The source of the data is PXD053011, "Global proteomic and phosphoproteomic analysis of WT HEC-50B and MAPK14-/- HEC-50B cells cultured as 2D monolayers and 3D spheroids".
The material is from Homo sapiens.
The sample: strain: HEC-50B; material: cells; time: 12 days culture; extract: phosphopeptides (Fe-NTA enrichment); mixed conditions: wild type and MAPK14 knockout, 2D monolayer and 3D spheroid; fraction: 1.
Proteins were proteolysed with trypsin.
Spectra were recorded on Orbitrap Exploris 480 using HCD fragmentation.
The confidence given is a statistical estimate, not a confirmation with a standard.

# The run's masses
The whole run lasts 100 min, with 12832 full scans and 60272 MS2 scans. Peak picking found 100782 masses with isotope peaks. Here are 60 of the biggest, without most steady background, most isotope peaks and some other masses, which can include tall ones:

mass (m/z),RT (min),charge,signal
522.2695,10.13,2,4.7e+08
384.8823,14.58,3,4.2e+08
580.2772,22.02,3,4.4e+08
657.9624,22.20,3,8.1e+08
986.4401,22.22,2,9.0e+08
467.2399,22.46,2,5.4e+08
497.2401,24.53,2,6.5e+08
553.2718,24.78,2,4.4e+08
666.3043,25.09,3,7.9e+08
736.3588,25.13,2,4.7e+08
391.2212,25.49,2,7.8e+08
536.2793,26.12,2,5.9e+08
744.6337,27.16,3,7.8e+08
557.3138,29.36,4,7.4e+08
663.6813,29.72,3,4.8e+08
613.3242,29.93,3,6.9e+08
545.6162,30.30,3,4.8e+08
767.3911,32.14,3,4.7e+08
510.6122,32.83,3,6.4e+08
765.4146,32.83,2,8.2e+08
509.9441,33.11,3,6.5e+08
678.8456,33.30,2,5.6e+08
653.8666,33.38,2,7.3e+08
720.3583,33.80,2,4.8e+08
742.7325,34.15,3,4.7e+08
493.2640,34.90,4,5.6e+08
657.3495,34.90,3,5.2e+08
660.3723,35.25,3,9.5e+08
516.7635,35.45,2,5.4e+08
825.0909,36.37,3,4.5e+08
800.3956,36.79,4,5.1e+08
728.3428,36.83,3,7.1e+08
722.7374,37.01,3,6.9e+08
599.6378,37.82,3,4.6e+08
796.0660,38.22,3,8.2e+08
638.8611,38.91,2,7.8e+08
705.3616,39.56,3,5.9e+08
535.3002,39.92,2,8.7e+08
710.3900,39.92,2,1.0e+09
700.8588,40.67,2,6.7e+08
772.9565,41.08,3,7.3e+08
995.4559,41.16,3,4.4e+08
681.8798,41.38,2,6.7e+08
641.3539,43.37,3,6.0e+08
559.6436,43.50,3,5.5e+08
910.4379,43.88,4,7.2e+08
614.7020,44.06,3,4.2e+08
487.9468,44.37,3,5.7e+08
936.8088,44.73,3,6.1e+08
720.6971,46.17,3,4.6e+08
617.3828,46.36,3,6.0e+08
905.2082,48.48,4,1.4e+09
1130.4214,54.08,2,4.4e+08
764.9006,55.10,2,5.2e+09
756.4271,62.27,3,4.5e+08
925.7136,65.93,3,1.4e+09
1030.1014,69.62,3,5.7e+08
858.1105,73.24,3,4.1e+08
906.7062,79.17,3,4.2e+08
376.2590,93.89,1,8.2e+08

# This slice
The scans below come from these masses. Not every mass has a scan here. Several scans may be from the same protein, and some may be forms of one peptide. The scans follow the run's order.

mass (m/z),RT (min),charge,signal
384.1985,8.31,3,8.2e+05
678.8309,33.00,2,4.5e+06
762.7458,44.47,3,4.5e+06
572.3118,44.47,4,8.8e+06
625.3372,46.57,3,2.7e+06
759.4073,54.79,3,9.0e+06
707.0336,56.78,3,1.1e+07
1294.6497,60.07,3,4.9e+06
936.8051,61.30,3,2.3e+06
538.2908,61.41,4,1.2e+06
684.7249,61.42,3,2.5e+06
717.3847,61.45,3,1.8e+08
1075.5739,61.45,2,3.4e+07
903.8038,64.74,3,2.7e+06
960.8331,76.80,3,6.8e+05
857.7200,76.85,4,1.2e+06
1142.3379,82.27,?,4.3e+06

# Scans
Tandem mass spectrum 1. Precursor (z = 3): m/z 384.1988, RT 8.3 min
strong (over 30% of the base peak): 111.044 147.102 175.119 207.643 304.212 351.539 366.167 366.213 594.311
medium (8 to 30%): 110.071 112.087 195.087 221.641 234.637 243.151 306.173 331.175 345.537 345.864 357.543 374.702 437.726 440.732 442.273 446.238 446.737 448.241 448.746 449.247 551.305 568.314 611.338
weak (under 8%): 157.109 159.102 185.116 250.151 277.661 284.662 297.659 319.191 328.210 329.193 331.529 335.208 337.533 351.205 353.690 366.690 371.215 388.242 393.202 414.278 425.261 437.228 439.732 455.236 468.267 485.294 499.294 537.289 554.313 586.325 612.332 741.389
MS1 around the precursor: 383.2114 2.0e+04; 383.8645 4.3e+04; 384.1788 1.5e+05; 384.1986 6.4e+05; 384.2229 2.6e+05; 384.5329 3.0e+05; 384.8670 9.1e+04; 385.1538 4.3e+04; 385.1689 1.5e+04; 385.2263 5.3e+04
Rank 1: (tmtpro)-HGS(ph)PGRR
Chance of being right: 99%
Source protein: Protein phosphatase 1 regulatory subunit 35 (PPP1R35, Q8TAP8)
Peaks accounted for: 110.071 [Imm-H] | 112.087 [Imm-R-17] | 157.109 [y(1)-18] | 175.119 [y(1)] | 221.641 [b(1)(2+)] | 234.637 [y(4)-17(2+)] | 243.151 [y(4)(2+)] | 250.151 [b(2)(2+)] | 277.661 [y(5)-98(2+)] | 284.662 [b(3)-98(2+)] | 306.173 [y(6)-98(2+)] | 351.539 [precursor-98(3+)] | 371.215 [y(3)-17] | 388.242 [y(3)] | 414.278 [a(1)] | 442.273 [b(1)] | 468.267 [y(4)-17] | 485.294 [y(4)] | 499.294 [b(2)] | 554.313 [y(5)-98] | 568.314 [b(3)-98] | 611.338 [y(6)-98]

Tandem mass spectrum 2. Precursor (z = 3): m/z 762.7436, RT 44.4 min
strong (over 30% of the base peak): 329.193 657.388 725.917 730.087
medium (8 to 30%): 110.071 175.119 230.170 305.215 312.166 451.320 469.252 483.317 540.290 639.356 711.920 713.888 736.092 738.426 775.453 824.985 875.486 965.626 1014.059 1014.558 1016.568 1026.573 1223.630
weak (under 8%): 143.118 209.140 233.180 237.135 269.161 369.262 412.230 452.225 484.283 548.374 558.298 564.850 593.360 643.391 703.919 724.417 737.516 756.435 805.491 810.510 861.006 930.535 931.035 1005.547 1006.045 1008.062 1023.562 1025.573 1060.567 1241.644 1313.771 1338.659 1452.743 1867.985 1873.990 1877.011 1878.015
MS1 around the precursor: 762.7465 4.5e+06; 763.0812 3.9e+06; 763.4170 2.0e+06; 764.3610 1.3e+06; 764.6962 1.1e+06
Rank 1: (tmtpro)-K(tmtpro)LDYGQHVVAGT(ph)PGR
Chance of being right: 99%
Source protein: Eukaryotic initiation factor 4A-III (EIF4A3, P38919)
Peaks accounted for: 110.071 [Imm-H] | 175.119 [y(1)] | 209.140 [internal HV-28] | 237.135 [internal HV] | 305.215 [tag ion] | 312.166 [y(3)-17] | 329.193 [y(3)] | 369.262 [b(1)(2+)] | 412.230 [y(4)-98] | 469.252 [y(5)-98] | 483.317 [b(3)(2+)] | 540.290 [y(6)-98] | 564.850 [b(4)(2+)] | 593.360 [b(5)(2+)] | 639.356 [y(7)-98] | 657.388 [b(6)(2+)] | 725.917 [b(7)(2+)] | 730.087 [precursor-98(3+)] | 737.516 [b(1)] | 738.426 [y(8)-98] | 775.453 [b(8)(2+)] | 824.985 [b(9)(2+)] | 875.486 [y(9)-98] | 930.535 [b(12)-98(2+)] | 931.035 [b(12)-98(2+) 13C] | 965.626 [b(3)] | 1060.567 [y(11)-98] | 1223.630 [y(12)-98] | 1313.771 [b(6)] | 1338.659 [y(13)-98]

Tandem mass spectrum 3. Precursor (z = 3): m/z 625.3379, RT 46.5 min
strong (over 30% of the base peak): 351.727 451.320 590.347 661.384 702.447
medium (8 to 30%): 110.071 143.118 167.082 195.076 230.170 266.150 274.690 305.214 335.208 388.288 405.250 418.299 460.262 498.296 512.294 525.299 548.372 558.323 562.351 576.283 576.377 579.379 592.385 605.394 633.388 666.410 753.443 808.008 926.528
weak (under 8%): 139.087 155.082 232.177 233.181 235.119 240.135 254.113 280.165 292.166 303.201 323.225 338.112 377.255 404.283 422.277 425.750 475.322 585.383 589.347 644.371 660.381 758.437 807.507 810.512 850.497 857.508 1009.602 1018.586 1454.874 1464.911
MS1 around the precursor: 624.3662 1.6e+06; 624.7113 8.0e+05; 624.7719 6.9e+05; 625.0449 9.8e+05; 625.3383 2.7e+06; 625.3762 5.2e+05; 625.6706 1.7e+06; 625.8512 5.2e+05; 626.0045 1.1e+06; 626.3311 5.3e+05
Rank 1: (tmtpro)-LGDAPVS(ph)PSSQK(tmtpro)
Chance of being right: 99%
Source protein: Telomeric repeat-binding factor 2-interacting protein 1 (TERF2IP, Q9NYB0)
Peaks accounted for: 305.214 [tag ion] | 418.299 [b(1)] | 425.750 [y(5)(2+)] | 451.320 [y(1)] | 460.262 [y(6)-98(2+)] | 475.322 [b(2)] | 558.323 [y(8)-98(2+)] | 562.351 [a(3)] | 579.379 [y(2)] | 590.347 [b(3)] | 633.388 [a(4)] | 661.384 [b(4)] | 666.410 [y(3)] | 753.443 [y(4)] | 758.437 [b(5)] | 850.497 [y(5)] | 857.508 [b(6)] | 926.528 [b(7)-98] | 1018.586 [y(7)-98]

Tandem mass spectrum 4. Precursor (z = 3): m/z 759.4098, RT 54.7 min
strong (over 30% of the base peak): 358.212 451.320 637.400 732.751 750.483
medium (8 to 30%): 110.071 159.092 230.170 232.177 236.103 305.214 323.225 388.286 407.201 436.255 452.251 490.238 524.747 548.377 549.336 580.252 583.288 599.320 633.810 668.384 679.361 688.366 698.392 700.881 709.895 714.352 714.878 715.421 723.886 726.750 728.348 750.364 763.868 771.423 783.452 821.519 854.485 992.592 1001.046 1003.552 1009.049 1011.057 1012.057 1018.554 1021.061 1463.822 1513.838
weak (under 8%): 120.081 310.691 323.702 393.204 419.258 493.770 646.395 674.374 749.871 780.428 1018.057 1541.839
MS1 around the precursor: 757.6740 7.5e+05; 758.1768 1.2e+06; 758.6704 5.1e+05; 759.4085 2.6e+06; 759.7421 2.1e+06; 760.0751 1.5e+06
Rank 1: (tmtpro)-NARS(ph)PSSVTGNALWK(tmtpro)
Chance of being right: 99%
Source protein: Telomeric repeat-binding factor 2-interacting protein 1 (TERF2IP, Q9NYB0)
Peaks accounted for: 159.092 [Imm-W] | 305.214 [tag ion] | 310.691 [y(2)-17(2+)] | 323.702 [b(3)(2+)] | 358.212 [b(4)-98(2+)] | 407.201 [b(4)(2+)] | 419.258 [b(1)] | 451.320 [y(1)] | 490.238 [b(6)-18(2+)] | 493.770 [b(7)-98(2+)] | 583.288 [b(8)-18(2+)] | 633.810 [b(9)-18(2+)] | 637.400 [y(2)] | 646.395 [b(3)] | 679.361 [b(11)-98(2+)] | 714.878 [b(12)-98(2+)] | 715.421 [b(4)-98] | 726.750 [precursor-98(3+)] | 728.348 [b(11)(2+)] | 750.483 [y(3)] | 763.868 [b(12)(2+)] | 771.423 [b(13)-98(2+)] | 821.519 [y(4)] | 992.592 [y(6)] | 1463.822 [y(11)] | 1541.839 [b(13)-98]

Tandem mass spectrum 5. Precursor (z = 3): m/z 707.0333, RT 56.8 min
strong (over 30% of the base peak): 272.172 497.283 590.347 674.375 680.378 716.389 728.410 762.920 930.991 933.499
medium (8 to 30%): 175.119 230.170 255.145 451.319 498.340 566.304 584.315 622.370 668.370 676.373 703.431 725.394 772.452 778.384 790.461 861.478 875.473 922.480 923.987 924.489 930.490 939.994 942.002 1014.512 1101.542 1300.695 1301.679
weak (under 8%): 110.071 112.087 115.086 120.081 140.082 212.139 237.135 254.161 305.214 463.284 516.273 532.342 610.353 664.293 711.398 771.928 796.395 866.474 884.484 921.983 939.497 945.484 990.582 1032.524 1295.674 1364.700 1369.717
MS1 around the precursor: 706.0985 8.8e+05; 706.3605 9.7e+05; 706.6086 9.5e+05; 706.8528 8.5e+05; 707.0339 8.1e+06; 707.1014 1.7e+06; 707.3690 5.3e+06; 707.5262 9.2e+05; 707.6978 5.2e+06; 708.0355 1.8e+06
Rank 1: (tmtpro)-GLDLSLSPRPDS(ph)PQPR
Chance of being right: 99%
Source protein: Protein phosphatase 1 regulatory subunit 35 (PPP1R35, Q8TAP8)
Peaks accounted for: 112.087 [Imm-R-17] | 175.119 [y(1)] | 254.161 [y(2)-18] | 255.145 [y(2)-17] | 272.172 [y(2)] | 305.214 [tag ion] | 497.283 [y(4)] | 516.273 [y(9)-98(2+)] | 566.304 [y(5)-98] | 590.347 [b(3)] | 622.370 [b(9)(2+)] | 674.375 [precursor-98(3+)] | 703.431 [b(4)] | 716.389 [y(13)-98(2+)] | 728.410 [b(11)(2+)] | 762.920 [b(12)-98(2+)] | 772.452 [b(5)-18] | 778.384 [y(7)-98] | 790.461 [b(5)] | 875.473 [b(14)-98(2+)] | 990.582 [b(7)]

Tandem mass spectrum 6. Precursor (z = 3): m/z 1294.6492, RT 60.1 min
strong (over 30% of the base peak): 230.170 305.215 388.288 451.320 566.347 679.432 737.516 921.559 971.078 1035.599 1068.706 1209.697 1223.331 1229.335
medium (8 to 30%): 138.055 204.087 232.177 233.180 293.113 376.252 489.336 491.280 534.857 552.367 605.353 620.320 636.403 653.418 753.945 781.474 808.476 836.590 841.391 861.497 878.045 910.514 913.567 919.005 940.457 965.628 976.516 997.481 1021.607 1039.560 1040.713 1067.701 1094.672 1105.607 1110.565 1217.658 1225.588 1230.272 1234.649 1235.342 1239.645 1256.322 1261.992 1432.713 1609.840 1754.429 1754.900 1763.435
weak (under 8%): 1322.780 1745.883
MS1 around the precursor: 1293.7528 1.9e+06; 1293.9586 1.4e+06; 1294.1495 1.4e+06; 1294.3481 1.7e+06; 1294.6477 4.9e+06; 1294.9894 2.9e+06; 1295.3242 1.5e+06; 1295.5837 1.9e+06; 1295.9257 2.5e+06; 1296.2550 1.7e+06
Rank 1: (tmtpro)-K(tmtpro)VEEDLK(tmtpro)ADEPSS(ph)EES(ph)DLEIDK(tmtpro)
Chance of being right: 50%
Alternative assignments: (tmtpro)-K(tmtpro)VEEDLK(tmtpro)ADEPS(ph)SEES(ph)DLEIDK(tmtpro) (40%)
Source protein: Putative protein FAM10A4 (ST13P4, Q8IZP2) (or a close relative)
Peaks accounted for (top candidate): 305.215 [tag ion] | 451.320 [y(1)] | 566.347 [y(2)] | 605.353 [b(5)(2+)] | 679.432 [y(3)] | 737.516 [b(1)] | 808.476 [y(4)] | 836.590 [b(2)] | 878.045 [b(7)(2+)] | 913.567 [b(8)(2+)] | 921.559 [y(5)] | 965.628 [b(3)] | 971.078 [b(9)(2+)] | 1035.599 [b(10)(2+)] | 1094.672 [b(4)] | 1105.607 [y(7)-98] | 1209.697 [b(5)] | 1234.649 [y(8)-98] | 1261.992 [precursor-98(3+)] | 1322.780 [b(6)]

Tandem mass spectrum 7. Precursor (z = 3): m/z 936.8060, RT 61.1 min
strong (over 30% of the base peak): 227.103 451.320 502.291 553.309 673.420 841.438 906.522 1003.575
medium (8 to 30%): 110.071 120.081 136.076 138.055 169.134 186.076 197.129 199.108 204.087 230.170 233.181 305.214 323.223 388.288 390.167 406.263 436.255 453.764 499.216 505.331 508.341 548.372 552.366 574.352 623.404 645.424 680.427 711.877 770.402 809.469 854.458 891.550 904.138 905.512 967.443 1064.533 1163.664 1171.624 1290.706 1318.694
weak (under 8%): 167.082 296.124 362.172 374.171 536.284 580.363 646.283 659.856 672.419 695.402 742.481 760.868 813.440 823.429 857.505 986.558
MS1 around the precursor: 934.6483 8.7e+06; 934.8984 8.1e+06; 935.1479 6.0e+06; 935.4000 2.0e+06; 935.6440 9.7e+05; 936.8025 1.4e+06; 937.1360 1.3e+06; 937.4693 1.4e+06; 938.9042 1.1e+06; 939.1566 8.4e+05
Rank 1: (tmtpro)-TVS(ph)VPSEGQFPEYPPEGATK(tmtpro)
Chance of being right: 95%
Source protein: Isoform 2 of Ras GTPase-activating protein nGAP (RASAL2, Q9UJF2-2)
Peaks accounted for: 120.081 [Imm-F] | 136.076 [Imm-Y] | 169.134 [internal VP-28] | 197.129 [internal VP] | 199.108 [internal PE-28] | 227.103 [internal PE] | 305.214 [tag ion] | 374.171 [internal FPE] | 390.167 [internal PEY] | 406.263 [b(1)] | 451.320 [y(1)] | 453.764 [y(6)(2+)] | 499.216 [internal PSEGQ] | 502.291 [y(7)(2+)] | 505.331 [b(2)] | 552.366 [y(2)] | 574.352 [b(3)-98] | 623.404 [y(3)] | 646.283 [internal PSEGQF] | 673.420 [b(4)-98] | 680.427 [y(4)] | 770.402 [y(11)(2+)] | 809.469 [y(5)] | 857.505 [b(6)-98] | 904.138 [precursor-98(3+)] | 906.522 [y(6)] | 1003.575 [y(7)] | 1171.624 [b(9)-98] | 1318.694 [b(10)-98]

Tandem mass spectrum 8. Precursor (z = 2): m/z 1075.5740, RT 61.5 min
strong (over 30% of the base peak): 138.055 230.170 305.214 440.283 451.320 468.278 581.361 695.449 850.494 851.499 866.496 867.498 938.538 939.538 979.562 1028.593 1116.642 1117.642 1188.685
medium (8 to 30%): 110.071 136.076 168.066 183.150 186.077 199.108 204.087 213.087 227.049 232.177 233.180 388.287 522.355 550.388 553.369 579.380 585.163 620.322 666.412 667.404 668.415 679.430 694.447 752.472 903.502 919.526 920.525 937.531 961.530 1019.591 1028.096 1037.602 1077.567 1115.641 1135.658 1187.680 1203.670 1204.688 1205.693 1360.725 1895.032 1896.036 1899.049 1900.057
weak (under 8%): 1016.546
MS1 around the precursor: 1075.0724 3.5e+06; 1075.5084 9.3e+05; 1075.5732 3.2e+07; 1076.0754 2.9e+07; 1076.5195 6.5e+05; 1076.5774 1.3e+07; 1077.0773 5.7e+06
Relative to scan 3, this peptide measures about 276.14 Da heavier. Recurring here: scan 3's y(1), y(2), y(3) and y(5). Shifted by that mass: scan 3's b(1) to 694.447 (b(3) here), b(3) to 866.496 (b(5) here), b(4) to 937.531 (b(6) here).
Rank 1: (tmtpro)-YLLGDAPVS(ph)PSSQK(tmtpro)
Chance of being right: 98%
Source protein: Telomeric repeat-binding factor 2-interacting protein 1 (TERF2IP, Q9NYB0)
Peaks accounted for: 136.076 [Imm-Y] | 305.214 [tag ion] | 440.283 [a(1)] | 451.320 [y(1)] | 468.278 [b(1)] | 553.369 [a(2)] | 579.380 [y(2)] | 581.361 [b(2)] | 666.412 [y(3)] | 694.447 [b(3)] | 850.494 [y(5)] | 866.496 [b(5)] | 919.526 [b(6)-18] | 937.531 [b(6)] | 1115.641 [b(8)-18]

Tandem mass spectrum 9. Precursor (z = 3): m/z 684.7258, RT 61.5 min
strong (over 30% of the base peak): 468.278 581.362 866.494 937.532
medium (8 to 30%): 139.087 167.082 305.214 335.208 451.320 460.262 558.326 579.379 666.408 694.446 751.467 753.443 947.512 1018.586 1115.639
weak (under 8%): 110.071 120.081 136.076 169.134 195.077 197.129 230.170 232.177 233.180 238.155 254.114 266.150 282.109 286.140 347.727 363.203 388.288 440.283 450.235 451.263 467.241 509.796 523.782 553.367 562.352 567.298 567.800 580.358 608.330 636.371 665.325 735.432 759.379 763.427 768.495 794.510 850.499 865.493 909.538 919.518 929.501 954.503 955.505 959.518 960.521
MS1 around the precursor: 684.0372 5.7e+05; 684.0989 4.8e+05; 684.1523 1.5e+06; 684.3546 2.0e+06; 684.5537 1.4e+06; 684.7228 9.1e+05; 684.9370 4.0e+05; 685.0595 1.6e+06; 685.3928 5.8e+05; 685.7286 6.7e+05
Against scan 8, this peptide measures about 97.98 Da lighter. Recurring here: that scan's b(2), b(3), b(5), b(6), y(1), y(2), y(3) and y(5).
Rank 1: (tmtpro)-YLLGDAPVS(-h2o)PSSQK(tmtpro)
Chance of being right: 90%
Source protein: Telomeric repeat-binding factor 2-interacting protein 1 (TERF2IP, Q9NYB0)
Peaks accounted for: 136.076 [Imm-Y] | 139.087 [internal S(-h2o)P-28] | 167.082 [internal S(-h2o)P] | 169.134 [internal PV-28] | 197.129 [internal PV] | 254.114 [internal S(-h2o)PS] | 266.150 [internal PVS(-h2o)] | 286.140 [internal LGD] | 305.214 [tag ion] | 363.203 [internal PVS(-h2o)P] | 440.283 [a(1)] | 450.235 [internal PVS(-h2o)PS] | 451.320 [y(1)] | 460.262 [y(6)(2+)] | 468.278 [b(1)] | 509.796 [y(7)(2+)] | 553.367 [a(2)] | 558.326 [y(8)(2+)] | 562.352 [y(2)-17] | 579.379 [y(2)] | 581.362 [b(2)] | 666.408 [y(3)] | 694.446 [b(3)] | 735.432 [y(4)-18] | 751.467 [b(4)] | 753.443 [y(4)] | 850.499 [y(5)] | 866.494 [b(5)] | 909.538 [a(6)] | 919.518 [y(6)] | 937.532 [b(6)] | 1018.586 [y(7)] | 1115.639 [y(8)]

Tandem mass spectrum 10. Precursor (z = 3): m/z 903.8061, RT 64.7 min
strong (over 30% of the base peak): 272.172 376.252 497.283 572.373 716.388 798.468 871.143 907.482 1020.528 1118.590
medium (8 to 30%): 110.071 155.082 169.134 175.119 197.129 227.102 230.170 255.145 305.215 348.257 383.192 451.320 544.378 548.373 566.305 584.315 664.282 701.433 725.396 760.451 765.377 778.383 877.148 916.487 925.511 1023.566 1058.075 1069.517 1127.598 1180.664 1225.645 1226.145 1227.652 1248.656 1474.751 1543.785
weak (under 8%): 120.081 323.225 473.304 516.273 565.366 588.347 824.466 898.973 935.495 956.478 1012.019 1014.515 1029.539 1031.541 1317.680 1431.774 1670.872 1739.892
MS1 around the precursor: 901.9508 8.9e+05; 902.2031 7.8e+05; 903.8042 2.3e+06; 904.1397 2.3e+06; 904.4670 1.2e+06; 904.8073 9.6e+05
Relative to scan 5, this peptide measures about 590.32 Da heavier. Recurring here: that scan's y(1), y(2) and y(4). Moved by the same mass, divided by the ion's charge: that scan's b(3) to 1180.664 (b(9) here), b(11)(2+) to 1023.566 (b(17)(2+) here).
Rank 1: (tmtpro)-APVPEPGLDLSLSPRPDS(ph)PQPR
Chance of being right: 99%
Source protein: Protein phosphatase 1 regulatory subunit 35 (PPP1R35, Q8TAP8)
Peaks accounted for: 155.082 [internal PG] | 169.134 [internal PV-28] | 175.119 [y(1)] | 197.129 [internal PV] | 227.102 [internal PE] | 255.145 [y(2)-17] | 272.172 [y(2)] | 305.215 [tag ion] | 348.257 [a(1)] | 376.252 [b(1)] | 383.192 [internal PGLD] | 473.304 [b(2)] | 497.283 [y(4)] | 516.273 [y(9)-98(2+)] | 544.378 [a(3)] | 566.305 [y(5)-98] | 572.373 [b(3)] | 664.282 [y(5)] | 716.388 [y(13)-98(2+)] | 765.377 [y(13)(2+)] | 778.383 [y(7)-98] | 798.468 [b(5)] | 871.143 [precursor-98(3+)] | 907.482 [y(17)-98(2+)] | 956.478 [y(17)(2+)] | 1020.528 [y(19)-98(2+)] | 1023.566 [b(17)(2+)] | 1031.541 [y(9)-98] | 1058.075 [b(18)-98(2+)] | 1069.517 [y(19)(2+)] | 1180.664 [b(9)] | 1431.774 [y(13)-98]

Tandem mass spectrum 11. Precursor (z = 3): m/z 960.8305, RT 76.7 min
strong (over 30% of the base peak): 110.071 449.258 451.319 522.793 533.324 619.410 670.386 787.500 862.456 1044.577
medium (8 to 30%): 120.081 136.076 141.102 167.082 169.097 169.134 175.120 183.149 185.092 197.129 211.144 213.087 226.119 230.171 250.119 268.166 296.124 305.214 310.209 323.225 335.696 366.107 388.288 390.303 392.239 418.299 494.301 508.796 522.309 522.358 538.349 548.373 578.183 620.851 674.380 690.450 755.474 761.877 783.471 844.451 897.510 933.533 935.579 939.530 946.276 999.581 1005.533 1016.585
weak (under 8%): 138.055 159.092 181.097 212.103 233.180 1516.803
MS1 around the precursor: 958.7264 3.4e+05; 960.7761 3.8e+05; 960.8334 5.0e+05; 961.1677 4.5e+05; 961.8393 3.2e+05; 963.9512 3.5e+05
Rank 1: (tmtpro)-LDHINFPVFEPST(ph)PDPAPAK(tmtpro)
Chance of being right: 60%
Alternative assignments: (tmtpro)-LDHINFPVFEPS(ph)TPDPAPAK(tmtpro) (35%)
Source protein: Nonsense-mediated mRNA decay factor SMG8 (SMG8, Q8ND04)
Peaks accounted for (top candidate): 110.071 [Imm-H] | 120.081 [Imm-F] | 141.102 [internal PA-28] | 167.082 [internal PS-18] | 169.097 [internal PA] | 169.134 [internal PV-28] | 185.092 [internal PS] | 197.129 [internal PV] | 213.087 [internal PD] | 305.214 [tag ion] | 310.209 [y(3)(2+)] | 335.696 [b(3)(2+)] | 366.107 [internal PST(ph)] | 390.303 [a(1)] | 392.239 [b(4)(2+)] | 418.299 [b(1)] | 449.258 [b(5)(2+)] | 451.319 [y(1)] | 522.358 [y(2)] | 522.793 [b(6)(2+)] | 533.324 [b(2)] | 578.183 [internal PST(ph)PD] | 619.410 [y(3)] | 620.851 [b(8)(2+)] | 670.386 [b(3)] | 690.450 [y(4)] | 755.474 [a(4)] | 783.471 [b(4)] | 787.500 [y(5)] | 897.510 [b(5)] | 999.581 [y(7)] | 1016.585 [a(6)] | 1044.577 [b(6)] | 1516.803 [b(10)]

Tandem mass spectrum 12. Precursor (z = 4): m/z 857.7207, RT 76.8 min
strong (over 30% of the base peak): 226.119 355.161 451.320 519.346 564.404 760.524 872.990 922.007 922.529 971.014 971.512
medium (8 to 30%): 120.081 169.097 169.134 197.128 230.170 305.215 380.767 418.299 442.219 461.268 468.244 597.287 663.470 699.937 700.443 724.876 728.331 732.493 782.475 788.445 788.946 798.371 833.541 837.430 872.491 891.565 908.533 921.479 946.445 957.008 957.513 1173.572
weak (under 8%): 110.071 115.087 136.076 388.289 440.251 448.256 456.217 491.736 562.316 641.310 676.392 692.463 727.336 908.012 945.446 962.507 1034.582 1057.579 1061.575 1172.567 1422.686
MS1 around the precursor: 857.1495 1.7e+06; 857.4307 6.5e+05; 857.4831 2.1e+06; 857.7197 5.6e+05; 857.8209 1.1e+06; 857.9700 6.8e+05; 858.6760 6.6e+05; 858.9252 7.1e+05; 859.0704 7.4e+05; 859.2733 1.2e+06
Rank 1: (tmtpro)-LTPPS(ph)PVRSEPQPAVPQELEMPVLK(tmtpro)
Chance of being right: 95%
Source protein: Protein phosphatase 1 regulatory subunit 35 (PPP1R35, Q8TAP8)
Peaks accounted for: 169.097 [internal PA] | 169.134 [internal PV-28] | 197.128 [internal PV] | 226.119 [internal PQ] | 305.215 [tag ion] | 355.161 [internal EPQ] | 380.767 [y(4)(2+)] | 418.299 [b(1)] | 451.320 [y(1)] | 468.244 [internal PQEL] | 519.346 [b(2)] | 564.404 [y(2)] | 597.287 [internal PQELE] | 663.470 [y(3)] | 724.876 [b(10)(2+)] | 728.331 [internal PQELEM] | 760.524 [y(4)] | 782.475 [b(5)-98] | 788.445 [b(12)-98(2+)] | 788.946 [b(12)-98(2+) 13C] | 837.430 [b(12)(2+)] | 872.491 [b(14)-98(2+)] | 872.990 [b(14)-98(2+) 13C] | 891.565 [y(5)] | 921.479 [b(14)(2+)] | 962.507 [b(15)-17(2+)] | 971.014 [b(15)(2+)] | 971.512 [b(15)(2+) 13C] | 1034.582 [b(17)-98(2+)]

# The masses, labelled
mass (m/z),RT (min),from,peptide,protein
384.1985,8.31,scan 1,(tmtpro)-HGS(ph)PGRR,PPP1R35
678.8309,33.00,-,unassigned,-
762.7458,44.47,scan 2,(tmtpro)-K(tmtpro)LDYGQHVVAGT(ph)PGR,EIF4A3
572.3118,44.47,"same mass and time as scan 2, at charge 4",(tmtpro)-K(tmtpro)LDYGQHVVAGT(ph)PGR,EIF4A3
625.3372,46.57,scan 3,(tmtpro)-LGDAPVS(ph)PSSQK(tmtpro),TERF2IP
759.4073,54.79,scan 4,(tmtpro)-NARS(ph)PSSVTGNALWK(tmtpro),TERF2IP
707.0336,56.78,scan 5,(tmtpro)-GLDLSLSPRPDS(ph)PQPR,PPP1R35
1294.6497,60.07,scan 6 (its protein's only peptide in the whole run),(tmtpro)-K(tmtpro)VEEDLK(tmtpro)ADEPSS(ph)EES(ph)DLEIDK(tmtpro) (site uncertain),ST13P4 (or a close relative) (rests on one peptide)
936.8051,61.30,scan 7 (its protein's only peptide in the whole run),(tmtpro)-TVS(ph)VPSEGQFPEYPPEGATK(tmtpro),RASAL2 (rests on one peptide)
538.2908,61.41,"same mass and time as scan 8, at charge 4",(tmtpro)-YLLGDAPVS(ph)PSSQK(tmtpro),TERF2IP
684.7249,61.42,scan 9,(tmtpro)-YLLGDAPVS(-h2o)PSSQK(tmtpro),TERF2IP
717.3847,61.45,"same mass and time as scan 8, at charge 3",(tmtpro)-YLLGDAPVS(ph)PSSQK(tmtpro),TERF2IP
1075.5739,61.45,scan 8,(tmtpro)-YLLGDAPVS(ph)PSSQK(tmtpro),TERF2IP
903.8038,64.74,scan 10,(tmtpro)-APVPEPGLDLSLSPRPDS(ph)PQPR,PPP1R35
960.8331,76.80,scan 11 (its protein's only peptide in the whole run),(tmtpro)-LDHINFPVFEPST(ph)PDPAPAK(tmtpro) (site uncertain),SMG8 (rests on one peptide)
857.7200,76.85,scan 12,(tmtpro)-LTPPS(ph)PVRSEPQPAVPQELEMPVLK(tmtpro),PPP1R35
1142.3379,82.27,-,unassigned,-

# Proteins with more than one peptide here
- Scans 1, 5, 10 and 12: 4 peptides of Protein phosphatase 1 regulatory subunit 35 (PPP1R35, Q8TAP8). These scans cover residues 35-63 and 83-107 of its 253 residues.
- Scans 3, 4, 8 and 9: 3 peptides of Telomeric repeat-binding factor 2-interacting protein 1 (TERF2IP, Q9NYB0). These scans cover residues 151-165 and 195-208 of its 399 residues.